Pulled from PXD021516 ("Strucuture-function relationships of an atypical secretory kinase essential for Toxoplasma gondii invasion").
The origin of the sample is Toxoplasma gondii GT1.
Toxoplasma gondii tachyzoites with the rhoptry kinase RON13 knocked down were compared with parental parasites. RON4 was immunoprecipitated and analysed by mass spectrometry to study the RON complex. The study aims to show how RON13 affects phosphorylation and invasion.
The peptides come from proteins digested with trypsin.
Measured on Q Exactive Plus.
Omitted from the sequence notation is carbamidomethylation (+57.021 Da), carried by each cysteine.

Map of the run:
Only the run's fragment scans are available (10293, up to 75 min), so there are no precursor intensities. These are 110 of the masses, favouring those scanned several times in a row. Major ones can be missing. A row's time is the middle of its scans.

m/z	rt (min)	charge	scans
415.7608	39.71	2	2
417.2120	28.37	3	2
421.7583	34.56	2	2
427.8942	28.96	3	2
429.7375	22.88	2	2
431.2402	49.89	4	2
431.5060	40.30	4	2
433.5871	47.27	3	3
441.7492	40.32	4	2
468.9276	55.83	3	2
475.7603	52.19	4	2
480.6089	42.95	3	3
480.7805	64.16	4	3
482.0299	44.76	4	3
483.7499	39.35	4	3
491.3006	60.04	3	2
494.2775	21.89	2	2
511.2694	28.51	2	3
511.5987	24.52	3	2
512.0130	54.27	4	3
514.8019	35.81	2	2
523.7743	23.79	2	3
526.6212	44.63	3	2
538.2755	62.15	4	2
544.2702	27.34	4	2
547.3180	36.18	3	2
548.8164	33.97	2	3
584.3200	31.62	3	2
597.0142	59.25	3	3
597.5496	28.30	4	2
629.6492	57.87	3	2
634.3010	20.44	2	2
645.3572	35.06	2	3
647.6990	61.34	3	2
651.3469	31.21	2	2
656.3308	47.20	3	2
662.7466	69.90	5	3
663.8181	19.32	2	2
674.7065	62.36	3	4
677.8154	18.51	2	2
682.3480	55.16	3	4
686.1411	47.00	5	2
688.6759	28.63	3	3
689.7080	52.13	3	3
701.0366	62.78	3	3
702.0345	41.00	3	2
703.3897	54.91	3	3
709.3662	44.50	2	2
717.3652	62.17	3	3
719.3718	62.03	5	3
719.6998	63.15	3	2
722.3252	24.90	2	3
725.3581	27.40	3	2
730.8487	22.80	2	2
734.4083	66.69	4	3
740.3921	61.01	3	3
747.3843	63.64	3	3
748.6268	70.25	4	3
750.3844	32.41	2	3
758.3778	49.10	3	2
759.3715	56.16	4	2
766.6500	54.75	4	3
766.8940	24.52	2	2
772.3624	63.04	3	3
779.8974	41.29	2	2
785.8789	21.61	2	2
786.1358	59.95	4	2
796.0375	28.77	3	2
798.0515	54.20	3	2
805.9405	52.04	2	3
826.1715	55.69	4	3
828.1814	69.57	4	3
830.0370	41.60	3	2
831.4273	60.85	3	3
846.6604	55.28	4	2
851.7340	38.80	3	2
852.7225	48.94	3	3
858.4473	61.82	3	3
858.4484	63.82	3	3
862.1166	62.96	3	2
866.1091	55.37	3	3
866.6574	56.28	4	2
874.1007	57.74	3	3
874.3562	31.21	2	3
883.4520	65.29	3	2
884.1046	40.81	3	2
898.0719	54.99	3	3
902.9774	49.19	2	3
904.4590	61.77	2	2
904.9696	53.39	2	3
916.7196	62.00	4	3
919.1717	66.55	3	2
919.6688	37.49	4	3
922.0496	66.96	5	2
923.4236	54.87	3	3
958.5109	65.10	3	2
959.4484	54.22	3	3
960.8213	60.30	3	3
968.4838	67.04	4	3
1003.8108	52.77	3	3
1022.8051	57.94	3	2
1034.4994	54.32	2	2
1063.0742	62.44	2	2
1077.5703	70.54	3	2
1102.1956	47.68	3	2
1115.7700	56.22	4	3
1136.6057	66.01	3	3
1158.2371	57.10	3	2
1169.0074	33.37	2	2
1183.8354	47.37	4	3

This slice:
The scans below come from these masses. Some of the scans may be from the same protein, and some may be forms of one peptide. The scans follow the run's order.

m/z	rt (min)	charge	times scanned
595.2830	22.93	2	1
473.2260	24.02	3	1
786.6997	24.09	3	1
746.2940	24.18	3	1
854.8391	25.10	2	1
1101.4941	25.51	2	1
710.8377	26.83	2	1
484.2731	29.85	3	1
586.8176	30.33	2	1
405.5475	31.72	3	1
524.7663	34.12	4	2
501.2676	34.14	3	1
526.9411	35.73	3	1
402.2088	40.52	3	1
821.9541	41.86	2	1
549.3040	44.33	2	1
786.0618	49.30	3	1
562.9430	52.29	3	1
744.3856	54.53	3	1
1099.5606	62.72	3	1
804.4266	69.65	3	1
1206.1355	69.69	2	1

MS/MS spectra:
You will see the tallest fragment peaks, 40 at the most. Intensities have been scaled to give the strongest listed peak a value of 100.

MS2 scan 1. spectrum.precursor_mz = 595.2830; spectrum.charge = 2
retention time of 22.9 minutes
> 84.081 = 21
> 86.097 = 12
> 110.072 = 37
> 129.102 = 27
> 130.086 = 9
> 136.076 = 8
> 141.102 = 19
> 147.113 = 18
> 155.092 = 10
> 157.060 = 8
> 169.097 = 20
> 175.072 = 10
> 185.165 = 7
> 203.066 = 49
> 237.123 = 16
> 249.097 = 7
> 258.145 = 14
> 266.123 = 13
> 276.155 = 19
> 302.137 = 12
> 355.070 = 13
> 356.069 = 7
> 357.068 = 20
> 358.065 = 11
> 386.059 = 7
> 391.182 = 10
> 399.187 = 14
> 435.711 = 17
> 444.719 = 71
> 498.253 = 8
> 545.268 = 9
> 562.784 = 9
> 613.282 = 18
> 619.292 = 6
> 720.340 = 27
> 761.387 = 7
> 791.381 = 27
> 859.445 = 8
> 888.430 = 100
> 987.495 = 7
Ranked matches:
  SDVPATEVDEK, 99%
Assigned peaks: [(147.113, "y1"), (276.155, "y2"), (391.182, "y3"), (619.292, "y5"), (720.340, "y6"), (791.381, "y7"), (888.430, "y8"), (444.719, "y8++"), (987.495, "y9"), (203.066, "b2"), (302.137, "b3"), (399.187, "b4"), (129.102, "y1-H2O"), (130.086, "y1-NH3"), (258.145, "y2-H2O"), (435.711, "y8-H2O++"), (175.072, "a2"), (141.102, "int. PA-CO"), (169.097, "int. PA"), (498.253, "int. PATEV"), (613.282, "int. PATEVD"), (84.081, "imm(K-NH3)")]

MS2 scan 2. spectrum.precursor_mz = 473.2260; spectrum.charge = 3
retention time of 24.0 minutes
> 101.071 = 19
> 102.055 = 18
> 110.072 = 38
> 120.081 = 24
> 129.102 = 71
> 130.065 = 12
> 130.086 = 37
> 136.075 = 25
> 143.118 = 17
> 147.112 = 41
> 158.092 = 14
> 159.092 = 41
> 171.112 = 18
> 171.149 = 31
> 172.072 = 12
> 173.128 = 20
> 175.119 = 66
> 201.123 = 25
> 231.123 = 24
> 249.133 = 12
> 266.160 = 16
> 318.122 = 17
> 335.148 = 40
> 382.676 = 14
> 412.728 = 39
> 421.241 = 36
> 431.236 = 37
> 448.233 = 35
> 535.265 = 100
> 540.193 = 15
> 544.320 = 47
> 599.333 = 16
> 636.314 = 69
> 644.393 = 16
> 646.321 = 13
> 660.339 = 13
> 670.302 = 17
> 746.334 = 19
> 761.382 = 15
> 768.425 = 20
Ranked matches:
  KHWNDTTSICR, 99%
Assigned peaks: [(175.119, "y1"), (335.148, "y2"), (448.233, "y3"), (535.265, "y4"), (636.314, "y5"), (266.160, "b2"), (158.092, "y1-NH3"), (318.122, "y2-NH3"), (249.133, "b2-NH3"), (382.676, "b6-H2O++"), (110.072, "imm(H)"), (159.092, "imm(W)")]

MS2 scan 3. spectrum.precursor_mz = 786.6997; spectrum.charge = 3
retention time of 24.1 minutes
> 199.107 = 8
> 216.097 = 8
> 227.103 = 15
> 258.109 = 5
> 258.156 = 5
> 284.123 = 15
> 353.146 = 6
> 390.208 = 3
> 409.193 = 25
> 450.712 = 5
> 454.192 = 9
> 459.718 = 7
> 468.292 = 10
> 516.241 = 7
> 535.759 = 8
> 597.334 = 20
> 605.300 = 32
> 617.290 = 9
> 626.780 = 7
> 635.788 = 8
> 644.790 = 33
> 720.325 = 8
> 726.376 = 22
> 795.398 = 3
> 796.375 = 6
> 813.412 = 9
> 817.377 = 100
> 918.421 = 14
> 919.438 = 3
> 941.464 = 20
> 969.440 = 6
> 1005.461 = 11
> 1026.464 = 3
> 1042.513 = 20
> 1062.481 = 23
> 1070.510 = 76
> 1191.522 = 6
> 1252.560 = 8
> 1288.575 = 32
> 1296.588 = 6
Ranked matches:
  RTPLEESQEPEGSTPDSQQSR, 99%
Assigned peaks: [(390.208, "y3"), (605.300, "y5"), (720.325, "y6"), (817.377, "y7"), (409.193, "y7++"), (918.421, "y8"), (459.718, "y8++"), (1005.461, "y9"), (1062.481, "y10"), (1191.522, "y11"), (1288.575, "y12"), (644.790, "y12++"), (258.156, "b2"), (468.292, "b4"), (597.334, "b5"), (726.376, "b6"), (813.412, "b7"), (941.464, "b8"), (1070.510, "b9"), (535.759, "b9++"), (450.712, "y8-H2O++"), (635.788, "y12-H2O++"), (795.398, "b7-H2O"), (796.375, "b7-NH3"), (1042.513, "a9"), (199.107, "int. TP"), (216.097, "int. SQ"), (227.103, "int. EP"), (258.109, "int. QE"), (284.123, "int. PEG")]

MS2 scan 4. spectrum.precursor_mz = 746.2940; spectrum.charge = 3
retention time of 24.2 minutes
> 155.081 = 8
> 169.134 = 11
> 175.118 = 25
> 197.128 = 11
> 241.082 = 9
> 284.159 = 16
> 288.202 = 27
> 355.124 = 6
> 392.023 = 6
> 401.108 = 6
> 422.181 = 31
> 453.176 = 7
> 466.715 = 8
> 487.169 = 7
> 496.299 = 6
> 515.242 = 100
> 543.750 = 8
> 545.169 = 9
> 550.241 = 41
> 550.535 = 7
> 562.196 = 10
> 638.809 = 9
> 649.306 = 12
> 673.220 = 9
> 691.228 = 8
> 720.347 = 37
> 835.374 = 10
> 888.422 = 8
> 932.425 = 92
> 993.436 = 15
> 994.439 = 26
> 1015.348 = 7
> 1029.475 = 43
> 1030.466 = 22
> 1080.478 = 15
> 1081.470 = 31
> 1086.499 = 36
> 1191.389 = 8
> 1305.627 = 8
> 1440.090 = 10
Ranked matches:
  QESGCEENGCGPPDAVQSCR, 99%
Assigned peaks: [(175.118, "y1"), (422.181, "y3"), (550.241, "y4"), (649.306, "y5"), (720.347, "y6"), (835.374, "y7"), (932.425, "y8"), (466.715, "y8++"), (1029.475, "y9"), (515.242, "y9++"), (1086.499, "y10"), (543.750, "y10++"), (562.196, "b5"), (691.228, "b6"), (241.082, "b2-NH3"), (545.169, "b5-NH3"), (673.220, "b6-H2O"), (155.081, "int. GP")]

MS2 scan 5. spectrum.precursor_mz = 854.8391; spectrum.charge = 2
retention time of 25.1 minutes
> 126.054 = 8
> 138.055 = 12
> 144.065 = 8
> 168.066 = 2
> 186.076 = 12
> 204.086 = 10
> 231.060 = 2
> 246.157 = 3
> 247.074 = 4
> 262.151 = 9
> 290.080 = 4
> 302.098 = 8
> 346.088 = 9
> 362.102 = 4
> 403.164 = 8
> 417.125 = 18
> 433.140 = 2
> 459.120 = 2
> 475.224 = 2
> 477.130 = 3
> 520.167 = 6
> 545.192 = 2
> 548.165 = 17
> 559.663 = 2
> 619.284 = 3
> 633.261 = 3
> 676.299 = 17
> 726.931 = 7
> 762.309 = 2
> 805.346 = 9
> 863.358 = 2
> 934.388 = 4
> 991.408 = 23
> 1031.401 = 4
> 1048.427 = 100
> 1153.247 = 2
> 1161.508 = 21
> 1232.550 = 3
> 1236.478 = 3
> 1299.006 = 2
Ranked matches:
  MDDDAIGGEEGGNGESR, 99%
Assigned peaks: [(262.151, "y2"), (619.284, "y6"), (676.299, "y7"), (805.346, "y8"), (934.388, "y9"), (991.408, "y10"), (1048.427, "y11"), (1161.508, "y12"), (1232.550, "y13"), (247.074, "b2"), (362.102, "b3"), (477.130, "b4"), (548.165, "b5"), (1031.401, "y11-NH3"), (459.120, "b4-H2O"), (231.060, "int. DD"), (302.098, "int. DDA"), (346.088, "int. DDD"), (417.125, "int. DDDA")]

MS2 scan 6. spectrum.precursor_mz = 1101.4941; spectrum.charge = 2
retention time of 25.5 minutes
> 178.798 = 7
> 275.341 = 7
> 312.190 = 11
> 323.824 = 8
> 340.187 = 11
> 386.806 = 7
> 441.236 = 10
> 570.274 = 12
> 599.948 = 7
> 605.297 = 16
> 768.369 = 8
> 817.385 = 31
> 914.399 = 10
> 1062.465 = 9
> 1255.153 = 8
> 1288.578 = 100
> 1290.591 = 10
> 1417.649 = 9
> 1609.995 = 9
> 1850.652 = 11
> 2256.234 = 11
Relative to scan 3, the neutral mass is about 156.10 Da lighter. The peaks in common include that scan's y5, y7, y10 and y12. Shifted by that mass: that scan's b4 to 312.190 (b3 here), b5 to 441.236 (b4 here), b6 to 570.274 (b5 here), b9 to 914.399 (b8 here).
Ranked matches:
  TPLEESQEPEGSTPDSQQSR, 90%
Assigned peaks: [(605.297, "y5"), (817.385, "y7"), (1062.465, "y10"), (1288.578, "y12"), (312.190, "b3"), (441.236, "b4"), (570.274, "b5"), (914.399, "b8"), (340.187, "int. PLE")]

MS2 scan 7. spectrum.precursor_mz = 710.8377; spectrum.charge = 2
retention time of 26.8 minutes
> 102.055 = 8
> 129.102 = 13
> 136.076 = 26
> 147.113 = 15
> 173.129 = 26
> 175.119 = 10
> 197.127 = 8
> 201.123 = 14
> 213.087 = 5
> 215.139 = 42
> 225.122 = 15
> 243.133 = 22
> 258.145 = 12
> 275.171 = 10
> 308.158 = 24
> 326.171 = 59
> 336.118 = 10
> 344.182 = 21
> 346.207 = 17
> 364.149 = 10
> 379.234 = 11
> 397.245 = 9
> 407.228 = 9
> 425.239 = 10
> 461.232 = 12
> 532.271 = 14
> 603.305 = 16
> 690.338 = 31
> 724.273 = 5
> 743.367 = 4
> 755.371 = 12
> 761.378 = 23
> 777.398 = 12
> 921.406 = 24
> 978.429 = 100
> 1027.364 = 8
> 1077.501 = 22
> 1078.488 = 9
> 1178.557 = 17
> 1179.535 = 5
Ranked matches:
  ELTVGCASAADAQK, 99%
Assigned peaks: [(147.113, "y1"), (275.171, "y2"), (346.207, "y3"), (461.232, "y4"), (532.271, "y5"), (603.305, "y6"), (690.338, "y7"), (761.378, "y8"), (921.406, "y9"), (978.429, "y10"), (1077.501, "y11"), (1178.557, "y12"), (243.133, "b2"), (344.182, "b3"), (129.102, "y1-H2O"), (258.145, "y2-NH3"), (743.367, "y8-H2O"), (225.122, "b2-H2O"), (326.171, "b3-H2O"), (425.239, "b4-H2O"), (102.055, "a1"), (215.139, "a2"), (173.129, "int. TV-CO"), (201.123, "int. TV")]

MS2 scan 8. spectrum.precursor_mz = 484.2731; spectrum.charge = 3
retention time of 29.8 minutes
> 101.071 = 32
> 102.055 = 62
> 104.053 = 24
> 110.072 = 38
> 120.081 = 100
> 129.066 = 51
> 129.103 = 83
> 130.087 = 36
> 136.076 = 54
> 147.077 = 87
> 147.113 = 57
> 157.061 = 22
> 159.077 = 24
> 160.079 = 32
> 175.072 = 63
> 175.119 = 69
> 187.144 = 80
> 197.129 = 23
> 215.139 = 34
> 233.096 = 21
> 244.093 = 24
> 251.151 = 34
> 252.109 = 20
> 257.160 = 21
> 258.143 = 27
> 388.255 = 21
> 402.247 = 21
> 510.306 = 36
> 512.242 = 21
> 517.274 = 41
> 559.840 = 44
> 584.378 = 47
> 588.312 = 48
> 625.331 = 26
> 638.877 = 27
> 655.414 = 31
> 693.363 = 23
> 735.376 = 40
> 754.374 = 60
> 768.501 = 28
Ranked matches:
  SSSAVGGHLAPVLQK, 99%
Assigned peaks: [(147.113, "y1"), (388.255, "y3"), (584.378, "y5"), (655.414, "y6"), (768.501, "y7"), (510.306, "y10++"), (559.840, "y11++"), (638.877, "y13++"), (175.072, "b2"), (129.103, "y1-H2O"), (130.087, "y1-NH3"), (257.160, "y2-H2O"), (258.143, "y2-NH3"), (157.061, "b2-H2O"), (244.093, "b3-H2O"), (147.077, "a2"), (252.109, "int. GGH"), (101.071, "imm(Q)"), (110.072, "imm(H)")]

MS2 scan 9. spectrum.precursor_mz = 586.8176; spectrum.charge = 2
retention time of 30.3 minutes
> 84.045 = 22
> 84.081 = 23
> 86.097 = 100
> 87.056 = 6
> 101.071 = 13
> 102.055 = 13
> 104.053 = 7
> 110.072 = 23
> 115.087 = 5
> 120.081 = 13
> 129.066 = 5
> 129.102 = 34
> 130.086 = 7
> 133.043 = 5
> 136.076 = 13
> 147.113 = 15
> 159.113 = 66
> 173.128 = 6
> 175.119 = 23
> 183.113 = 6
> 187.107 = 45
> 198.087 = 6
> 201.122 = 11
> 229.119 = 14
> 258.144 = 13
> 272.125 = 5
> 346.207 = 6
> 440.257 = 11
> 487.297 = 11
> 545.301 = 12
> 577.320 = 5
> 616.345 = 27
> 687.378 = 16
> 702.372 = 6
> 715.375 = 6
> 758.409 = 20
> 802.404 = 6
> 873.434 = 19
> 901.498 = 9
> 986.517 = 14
Ranked matches:
  SVLDAAAAQAQK, 99%
Assigned peaks: [(147.113, "y1"), (346.207, "y3"), (545.301, "y5"), (616.345, "y6"), (687.378, "y7"), (758.409, "y8"), (873.434, "y9"), (986.517, "y10"), (187.107, "b2"), (129.102, "y1-H2O"), (130.086, "y1-NH3"), (258.144, "y2-NH3"), (159.113, "a2"), (201.122, "int. LD-CO"), (229.119, "int. LD"), (84.045, "imm(Q-NH3)"), (84.081, "imm(K-NH3)"), (86.097, "imm(L/I)"), (101.071, "imm(Q)")]

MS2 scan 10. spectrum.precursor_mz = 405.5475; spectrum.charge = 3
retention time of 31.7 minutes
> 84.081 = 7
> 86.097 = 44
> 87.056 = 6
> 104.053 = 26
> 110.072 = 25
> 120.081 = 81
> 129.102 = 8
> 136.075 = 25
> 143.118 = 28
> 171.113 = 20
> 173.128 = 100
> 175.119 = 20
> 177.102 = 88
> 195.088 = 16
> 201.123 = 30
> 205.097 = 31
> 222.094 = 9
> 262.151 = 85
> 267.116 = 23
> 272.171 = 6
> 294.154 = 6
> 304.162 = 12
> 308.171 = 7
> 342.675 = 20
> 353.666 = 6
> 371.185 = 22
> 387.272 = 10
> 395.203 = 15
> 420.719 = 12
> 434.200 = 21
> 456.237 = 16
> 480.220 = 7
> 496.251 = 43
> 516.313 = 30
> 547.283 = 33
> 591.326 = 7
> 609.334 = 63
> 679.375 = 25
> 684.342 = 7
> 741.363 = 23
Ranked matches:
  GFVAVGHLGDSR, 99%
Assigned peaks: [(175.119, "y1"), (262.151, "y2"), (434.200, "y4"), (547.283, "y5"), (684.342, "y6"), (342.675, "y6++"), (741.363, "y7"), (371.185, "y7++"), (420.719, "y8++"), (456.237, "y9++"), (205.097, "b2"), (304.162, "b3"), (177.102, "a2"), (143.118, "int. VA-CO"), (171.113, "int. VA"), (195.088, "int. GH"), (294.154, "int. VGH"), (308.171, "int. GHL"), (86.097, "imm(L/I)"), (110.072, "imm(H)"), (120.081, "imm(F)")]

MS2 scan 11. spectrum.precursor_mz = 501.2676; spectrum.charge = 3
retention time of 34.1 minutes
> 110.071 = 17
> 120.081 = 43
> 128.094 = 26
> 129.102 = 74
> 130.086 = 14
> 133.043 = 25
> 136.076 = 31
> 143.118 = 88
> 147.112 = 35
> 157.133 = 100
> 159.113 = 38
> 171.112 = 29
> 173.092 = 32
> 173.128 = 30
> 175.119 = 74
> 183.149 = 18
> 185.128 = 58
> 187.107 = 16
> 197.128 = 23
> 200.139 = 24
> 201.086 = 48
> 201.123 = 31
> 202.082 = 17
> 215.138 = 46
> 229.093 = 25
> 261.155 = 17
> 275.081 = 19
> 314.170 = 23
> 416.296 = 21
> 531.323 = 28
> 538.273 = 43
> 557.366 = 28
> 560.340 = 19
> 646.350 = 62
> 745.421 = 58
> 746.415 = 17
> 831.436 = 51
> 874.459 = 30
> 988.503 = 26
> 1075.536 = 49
Ranked matches:
  IAELSNEVDDLKR, 99%
Assigned peaks: [(175.119, "y1"), (416.296, "y3"), (531.323, "y4"), (646.350, "y5"), (745.421, "y6"), (874.459, "y7"), (988.503, "y8"), (1075.536, "y9"), (538.273, "y9++"), (185.128, "b2"), (314.170, "b3"), (200.139, "y3-NH3++"), (157.133, "a2"), (173.092, "int. AE-CO"), (173.128, "int. LS-CO"), (201.086, "int. AE"), (201.123, "int. LS"), (202.082, "int. SN")]

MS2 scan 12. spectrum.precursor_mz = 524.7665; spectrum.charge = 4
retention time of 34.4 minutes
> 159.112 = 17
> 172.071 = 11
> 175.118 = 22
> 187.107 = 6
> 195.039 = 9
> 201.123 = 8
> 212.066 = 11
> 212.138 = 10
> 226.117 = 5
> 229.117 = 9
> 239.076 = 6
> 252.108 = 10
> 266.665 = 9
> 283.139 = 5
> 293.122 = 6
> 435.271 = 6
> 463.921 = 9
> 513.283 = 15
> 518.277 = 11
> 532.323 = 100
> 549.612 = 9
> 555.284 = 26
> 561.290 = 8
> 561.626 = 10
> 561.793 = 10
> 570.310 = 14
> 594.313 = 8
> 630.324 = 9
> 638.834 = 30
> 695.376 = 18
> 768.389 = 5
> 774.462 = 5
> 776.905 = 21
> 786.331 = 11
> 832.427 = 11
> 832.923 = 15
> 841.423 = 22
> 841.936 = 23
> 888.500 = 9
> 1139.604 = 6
Ranked matches:
  NGGSVEYLHNHNNKPFIR, 99%
Assigned peaks: [(175.118, "y1"), (435.271, "y3"), (532.323, "y4"), (266.665, "y4++"), (774.462, "y6"), (888.500, "y7"), (513.283, "y8++"), (1139.604, "y9"), (570.310, "y9++"), (638.834, "y10++"), (695.376, "y11++"), (463.921, "y11+++"), (776.905, "y12++"), (518.277, "y12+++"), (841.423, "y13++"), (561.290, "y13+++"), (594.313, "y14+++"), (172.071, "b2"), (561.793, "y9-NH3++"), (630.324, "y10-NH3++"), (768.389, "y12-NH3++"), (832.427, "y13-H2O++"), (832.923, "y13-NH3++"), (212.066, "b3-NH3"), (159.112, "int. SV-CO"), (187.107, "int. SV"), (201.123, "int. VE-CO"), (229.117, "int. VE"), (252.108, "int. HN"), (561.626, "y13+++ isotope")]

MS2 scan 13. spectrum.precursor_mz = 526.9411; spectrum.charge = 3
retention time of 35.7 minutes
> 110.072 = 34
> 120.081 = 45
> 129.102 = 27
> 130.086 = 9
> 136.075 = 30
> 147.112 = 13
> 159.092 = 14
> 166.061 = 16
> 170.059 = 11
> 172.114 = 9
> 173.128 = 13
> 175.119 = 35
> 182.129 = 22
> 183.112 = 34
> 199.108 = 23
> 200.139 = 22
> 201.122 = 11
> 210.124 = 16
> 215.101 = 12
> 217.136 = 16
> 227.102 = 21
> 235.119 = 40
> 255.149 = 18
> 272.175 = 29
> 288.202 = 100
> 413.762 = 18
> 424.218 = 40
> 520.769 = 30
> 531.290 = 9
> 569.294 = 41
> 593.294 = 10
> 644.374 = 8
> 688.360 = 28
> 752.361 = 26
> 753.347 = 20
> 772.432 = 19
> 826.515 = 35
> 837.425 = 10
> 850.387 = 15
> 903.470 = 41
Ranked matches:
  QVVDPHMQLQDIR, 99%
Assigned peaks: [(175.119, "y1"), (288.202, "y2"), (531.290, "y4"), (644.374, "y5"), (772.432, "y6"), (903.470, "y7"), (520.769, "y8++"), (569.294, "y9++"), (210.124, "b2-H2O"), (424.218, "b4-H2O"), (200.139, "a2"), (215.101, "int. VD"), (235.119, "int. PH"), (110.072, "imm(H)")]

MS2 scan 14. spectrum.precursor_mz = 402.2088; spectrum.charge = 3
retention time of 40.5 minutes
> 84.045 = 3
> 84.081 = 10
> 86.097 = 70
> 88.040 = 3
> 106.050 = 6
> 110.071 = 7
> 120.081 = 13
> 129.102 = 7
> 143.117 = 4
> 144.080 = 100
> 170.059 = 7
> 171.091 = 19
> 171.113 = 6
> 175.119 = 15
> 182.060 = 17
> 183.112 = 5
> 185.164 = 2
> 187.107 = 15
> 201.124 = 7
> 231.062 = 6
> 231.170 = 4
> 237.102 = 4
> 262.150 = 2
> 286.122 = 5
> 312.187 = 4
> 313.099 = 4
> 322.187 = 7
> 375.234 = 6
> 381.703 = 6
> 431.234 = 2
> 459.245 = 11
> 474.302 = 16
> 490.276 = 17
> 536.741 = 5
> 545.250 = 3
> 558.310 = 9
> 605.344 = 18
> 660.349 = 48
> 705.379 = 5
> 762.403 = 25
Ranked matches:
  LDDVGFVHFR, 99%
Assigned peaks: [(175.119, "y1"), (322.187, "y2"), (459.245, "y3"), (558.310, "y4"), (705.379, "y5"), (762.403, "y6"), (381.703, "y6++"), (431.234, "y7++"), (201.124, "a2"), (86.097, "imm(L/I)"), (88.040, "imm(D)"), (110.071, "imm(H)"), (120.081, "imm(F)")]

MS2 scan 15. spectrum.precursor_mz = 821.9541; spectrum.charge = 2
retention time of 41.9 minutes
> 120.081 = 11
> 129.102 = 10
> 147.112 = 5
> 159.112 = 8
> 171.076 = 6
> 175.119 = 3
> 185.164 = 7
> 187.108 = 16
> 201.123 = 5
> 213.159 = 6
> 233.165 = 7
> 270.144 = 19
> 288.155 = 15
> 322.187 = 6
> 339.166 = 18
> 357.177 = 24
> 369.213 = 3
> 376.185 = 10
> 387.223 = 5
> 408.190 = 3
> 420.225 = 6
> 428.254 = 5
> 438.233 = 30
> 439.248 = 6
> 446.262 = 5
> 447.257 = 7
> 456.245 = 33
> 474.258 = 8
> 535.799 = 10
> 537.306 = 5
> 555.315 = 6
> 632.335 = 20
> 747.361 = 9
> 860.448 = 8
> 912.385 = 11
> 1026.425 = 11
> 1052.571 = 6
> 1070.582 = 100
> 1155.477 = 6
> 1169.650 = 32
Ranked matches:
  SVTSVVPLIDGQAQTK, 99%
Assigned peaks: [(147.112, "y1"), (447.257, "y4"), (632.335, "y6"), (747.361, "y7"), (860.448, "y8"), (1070.582, "y10"), (535.799, "y10++"), (1169.650, "y11"), (187.108, "b2"), (288.155, "b3"), (474.258, "b5"), (129.102, "y1-H2O"), (1052.571, "y10-H2O"), (270.144, "b3-H2O"), (357.177, "b4-H2O"), (456.245, "b5-H2O"), (555.315, "b6-H2O"), (159.112, "a2"), (446.262, "a5"), (201.123, "int. VT"), (387.223, "int. VTSV")]

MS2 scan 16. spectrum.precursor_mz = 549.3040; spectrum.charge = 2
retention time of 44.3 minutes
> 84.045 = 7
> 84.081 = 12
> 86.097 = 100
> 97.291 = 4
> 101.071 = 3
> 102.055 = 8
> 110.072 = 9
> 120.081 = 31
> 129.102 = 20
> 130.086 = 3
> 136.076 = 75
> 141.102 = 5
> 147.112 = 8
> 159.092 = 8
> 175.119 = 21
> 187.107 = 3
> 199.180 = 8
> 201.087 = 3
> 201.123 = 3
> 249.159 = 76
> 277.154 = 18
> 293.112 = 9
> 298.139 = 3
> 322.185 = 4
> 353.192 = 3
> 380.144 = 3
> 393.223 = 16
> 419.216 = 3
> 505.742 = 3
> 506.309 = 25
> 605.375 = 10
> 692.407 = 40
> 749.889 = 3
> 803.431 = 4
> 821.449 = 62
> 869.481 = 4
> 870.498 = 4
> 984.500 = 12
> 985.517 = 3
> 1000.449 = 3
Ranked matches:
  LYESVLAFR, 99%
Assigned peaks: [(175.119, "y1"), (322.185, "y2"), (393.223, "y3"), (506.309, "y4"), (605.375, "y5"), (692.407, "y6"), (821.449, "y7"), (277.154, "b2"), (803.431, "y7-H2O"), (249.159, "a2"), (187.107, "int. SV"), (293.112, "int. YE"), (380.144, "int. YES"), (84.045, "imm(E-H2O)"), (86.097, "imm(L/I)"), (102.055, "imm(E)"), (120.081, "imm(F)"), (136.076, "imm(Y)")]

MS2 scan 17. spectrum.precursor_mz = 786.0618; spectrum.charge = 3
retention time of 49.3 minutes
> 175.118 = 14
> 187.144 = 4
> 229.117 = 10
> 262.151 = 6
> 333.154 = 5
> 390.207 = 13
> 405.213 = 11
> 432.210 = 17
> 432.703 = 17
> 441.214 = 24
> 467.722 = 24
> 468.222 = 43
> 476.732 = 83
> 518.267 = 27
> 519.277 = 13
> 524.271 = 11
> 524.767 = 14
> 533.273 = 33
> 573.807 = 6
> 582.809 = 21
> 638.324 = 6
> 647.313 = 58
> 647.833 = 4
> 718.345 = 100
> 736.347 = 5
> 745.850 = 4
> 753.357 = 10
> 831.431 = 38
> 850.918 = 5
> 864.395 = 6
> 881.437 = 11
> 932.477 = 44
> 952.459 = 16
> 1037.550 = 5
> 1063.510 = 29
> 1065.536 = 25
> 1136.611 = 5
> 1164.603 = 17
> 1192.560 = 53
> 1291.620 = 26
Ranked matches:
  QEGRNPAQALVEMTLAEQQSR, 99%
Assigned peaks: [(175.118, "y1"), (262.151, "y2"), (390.207, "y3"), (518.267, "y4"), (647.313, "y5"), (718.345, "y6"), (831.431, "y7"), (932.477, "y8"), (1063.510, "y9"), (1192.560, "y10"), (1291.620, "y11"), (753.357, "b7"), (441.214, "b8++"), (952.459, "b9"), (476.732, "b9++"), (1065.536, "b10"), (533.273, "b10++"), (1164.603, "b11"), (582.809, "b11++"), (333.154, "b6-NH3++"), (864.395, "b8-NH3"), (432.210, "b8-H2O++"), (432.703, "b8-NH3++"), (467.722, "b9-H2O++"), (468.222, "b9-NH3++"), (524.271, "b10-H2O++"), (524.767, "b10-NH3++"), (573.807, "b11-H2O++"), (638.324, "b12-H2O++"), (1037.550, "a10"), (1136.611, "a11"), (229.117, "int. VE")]

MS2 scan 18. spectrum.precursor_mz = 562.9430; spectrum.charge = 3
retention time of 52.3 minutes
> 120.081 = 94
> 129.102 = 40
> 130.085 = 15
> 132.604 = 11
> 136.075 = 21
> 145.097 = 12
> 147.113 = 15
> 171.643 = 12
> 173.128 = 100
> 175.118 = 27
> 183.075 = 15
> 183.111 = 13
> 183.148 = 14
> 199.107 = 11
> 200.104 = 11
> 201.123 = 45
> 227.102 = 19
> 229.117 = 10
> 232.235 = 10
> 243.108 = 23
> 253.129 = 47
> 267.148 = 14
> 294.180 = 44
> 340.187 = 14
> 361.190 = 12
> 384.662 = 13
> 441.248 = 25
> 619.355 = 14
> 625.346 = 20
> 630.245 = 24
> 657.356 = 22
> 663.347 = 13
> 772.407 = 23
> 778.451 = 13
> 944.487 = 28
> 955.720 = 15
Ranked matches:
  NQSADNITAMTVFFK, 99%
Assigned peaks: [(147.113, "y1"), (294.180, "y2"), (441.248, "y3"), (772.407, "y6"), (944.487, "y8"), (243.108, "b2"), (630.245, "b6"), (129.102, "y1-H2O"), (130.085, "y1-NH3"), (120.081, "imm(F)")]

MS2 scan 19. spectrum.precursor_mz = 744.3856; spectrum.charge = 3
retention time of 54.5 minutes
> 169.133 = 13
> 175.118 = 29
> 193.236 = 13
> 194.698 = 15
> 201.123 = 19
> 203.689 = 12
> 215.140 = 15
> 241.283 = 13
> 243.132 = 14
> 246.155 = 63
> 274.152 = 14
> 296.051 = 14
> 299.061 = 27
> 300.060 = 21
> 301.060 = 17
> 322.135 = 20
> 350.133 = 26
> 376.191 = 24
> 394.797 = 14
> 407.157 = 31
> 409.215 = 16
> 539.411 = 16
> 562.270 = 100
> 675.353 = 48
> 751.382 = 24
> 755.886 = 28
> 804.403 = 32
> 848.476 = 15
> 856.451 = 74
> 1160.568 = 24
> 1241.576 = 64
Ranked matches:
  GASTLSALELQGGELEIWSNR, 90%
Assigned peaks: [(175.118, "y1"), (376.191, "y3"), (562.270, "y4"), (675.353, "y5"), (804.403, "y6"), (1160.568, "y10")]

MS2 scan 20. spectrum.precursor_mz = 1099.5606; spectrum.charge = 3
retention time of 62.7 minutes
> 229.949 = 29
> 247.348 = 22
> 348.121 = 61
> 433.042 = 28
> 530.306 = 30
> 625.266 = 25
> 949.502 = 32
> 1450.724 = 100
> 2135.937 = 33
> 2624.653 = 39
Ranked matches:
  TMDVPPTIHVPLPPTSYPAFDAAIFTDIGGR, 60%
Assigned peaks: [(949.502, "y9"), (1450.724, "y14"), (348.121, "b3")]

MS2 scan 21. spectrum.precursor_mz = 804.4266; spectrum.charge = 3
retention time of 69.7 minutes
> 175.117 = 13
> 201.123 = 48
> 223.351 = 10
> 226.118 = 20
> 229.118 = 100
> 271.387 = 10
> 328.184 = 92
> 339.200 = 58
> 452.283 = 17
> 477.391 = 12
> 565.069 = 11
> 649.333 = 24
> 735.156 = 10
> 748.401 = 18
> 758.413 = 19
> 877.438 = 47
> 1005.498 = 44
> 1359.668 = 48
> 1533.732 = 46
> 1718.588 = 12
Ranked matches:
  DLVVPQLISSPAWQEVTEMLR, 90%
Assigned peaks: [(175.117, "y1"), (649.333, "y5"), (748.401, "y6"), (877.438, "y7"), (1005.498, "y8"), (1359.668, "y11"), (1533.732, "y13"), (229.118, "b2"), (328.184, "b3"), (201.123, "a2"), (226.118, "int. PQ"), (339.200, "int. PQL"), (452.283, "int. PQLI")]

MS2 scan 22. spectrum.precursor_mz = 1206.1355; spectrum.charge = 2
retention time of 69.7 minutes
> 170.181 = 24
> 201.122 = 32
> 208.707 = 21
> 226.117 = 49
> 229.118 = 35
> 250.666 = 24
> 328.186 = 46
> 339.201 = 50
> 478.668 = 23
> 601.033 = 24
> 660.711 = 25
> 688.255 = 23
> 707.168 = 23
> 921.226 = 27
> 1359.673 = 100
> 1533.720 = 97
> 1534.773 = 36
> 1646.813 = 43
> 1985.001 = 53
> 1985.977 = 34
Same neutral mass as scan 21, in a different charge state and at about the same time. Recurring here: that scan's b2, b3, y11 and y13.
Ranked matches:
  DLVVPQLISSPAWQEVTEMLR, 90%
Assigned peaks: [(1359.673, "y11"), (1533.720, "y13"), (1646.813, "y14"), (1985.001, "y17"), (229.118, "b2"), (328.186, "b3"), (201.122, "a2"), (226.117, "int. PQ"), (339.201, "int. PQL")]

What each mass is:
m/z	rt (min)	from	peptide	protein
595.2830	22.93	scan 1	SDVPATEVDEK	Serine-threonine phosophatase 2C (PP2C) (A0A125YZ63)
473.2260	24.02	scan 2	KHWNDTTSICR	Transmembrane protein (A0A125YHJ3)
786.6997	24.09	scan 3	RTPLEESQEPEGSTPDSQQSR	MIC6
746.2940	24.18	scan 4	QESGCEENGCGPPDAVQSCR	MIC6
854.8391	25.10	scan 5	MDDDAIGGEEGGNGESR	DNA sliding clamp PCNA (A0A125YTT0)
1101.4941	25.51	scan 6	TPLEESQEPEGSTPDSQQSR	MIC6
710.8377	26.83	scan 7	ELTVGCASAADAQK	Hook C-terminal domain-containing protein (S7UPM2)
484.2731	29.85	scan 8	SSSAVGGHLAPVLQK	Hook C-terminal domain-containing protein (S7UPM2)
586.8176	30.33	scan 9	SVLDAAAAQAQK	Uncharacterized protein (S7VVM5)
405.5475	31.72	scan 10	GFVAVGHLGDSR	Serine-threonine phosophatase 2C (PP2C) (A0A125YZ63)
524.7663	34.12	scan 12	NGGSVEYLHNHNNKPFIR	Serine-threonine phosophatase 2C (PP2C) (A0A125YZ63)
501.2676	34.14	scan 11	IAELSNEVDDLKR	Hook C-terminal domain-containing protein (S7UPM2)
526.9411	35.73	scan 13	QVVDPHMQLQDIR	Putative peptidase S15 (A0A125YXV8)
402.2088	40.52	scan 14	LDDVGFVHFR	DNA sliding clamp PCNA (A0A125YTT0)
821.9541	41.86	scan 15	SVTSVVPLIDGQAQTK	Putative peptidase S15 (A0A125YXV8)
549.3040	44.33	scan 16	LYESVLAFR	Transmembrane protein (A0A125YHJ3)
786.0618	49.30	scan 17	QEGRNPAQALVEMTLAEQQSR	Serine-threonine phosophatase 2C (PP2C) (A0A125YZ63)
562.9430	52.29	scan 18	NQSADNITAMTVFFK	Serine-threonine phosophatase 2C (PP2C) (A0A125YZ63)
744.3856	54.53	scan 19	GASTLSALELQGGELEIWSNR	Putative peptidase S15 (A0A125YXV8)
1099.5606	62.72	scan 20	TMDVPPTIHVPLPPTSYPAFDAAIFTDIGGR (uncertain)	Serine-threonine phosophatase 2C (PP2C) (A0A125YZ63), if the peptide is right
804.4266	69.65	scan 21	DLVVPQLISSPAWQEVTEMLR	Serine-threonine phosophatase 2C (PP2C) (A0A125YZ63)
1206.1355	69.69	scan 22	DLVVPQLISSPAWQEVTEMLR	Serine-threonine phosophatase 2C (PP2C) (A0A125YZ63)

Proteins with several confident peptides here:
- Scans 1, 10, 12, 17, 18, 21 and 22: 6 peptides of Serine-threonine phosophatase 2C (PP2C) (TGGT1_231850, A0A125YZ63). These scans cover residues 80-111, 155-166, 200-217 and 293-328 of its 331 residues. Scan 20 may belong here too.
- Scans 2 and 16: 2 peptides of Transmembrane protein (TGGT1_215980, A0A125YHJ3). These scans cover residues 93-101 and 175-185 of its 210 residues.
- Scans 3, 4 and 6: 3 peptides of Micronemal protein 6 (MIC6, Q9XYH7). These scans cover residues 144-163 and 244-264 of its 349 residues.
- Scans 5 and 14: 2 peptides of DNA sliding clamp PCNA (TGGT1_247460, A0A125YTT0). These scans cover residues 52-61 and 292-308 of its 317 residues.
- Scans 7, 8 and 11: 3 peptides of Hook C-terminal domain-containing protein (TGGT1_289100, S7UPM2). These scans cover residues 187-201, 477-489 and 511-524 of its 698 residues.
- Scans 13, 15 and 19: 3 peptides of Putative peptidase S15 (TGGT1_218540, A0A125YXV8). These scans cover residues 134-146, 199-214 and 257-277 of its 412 residues.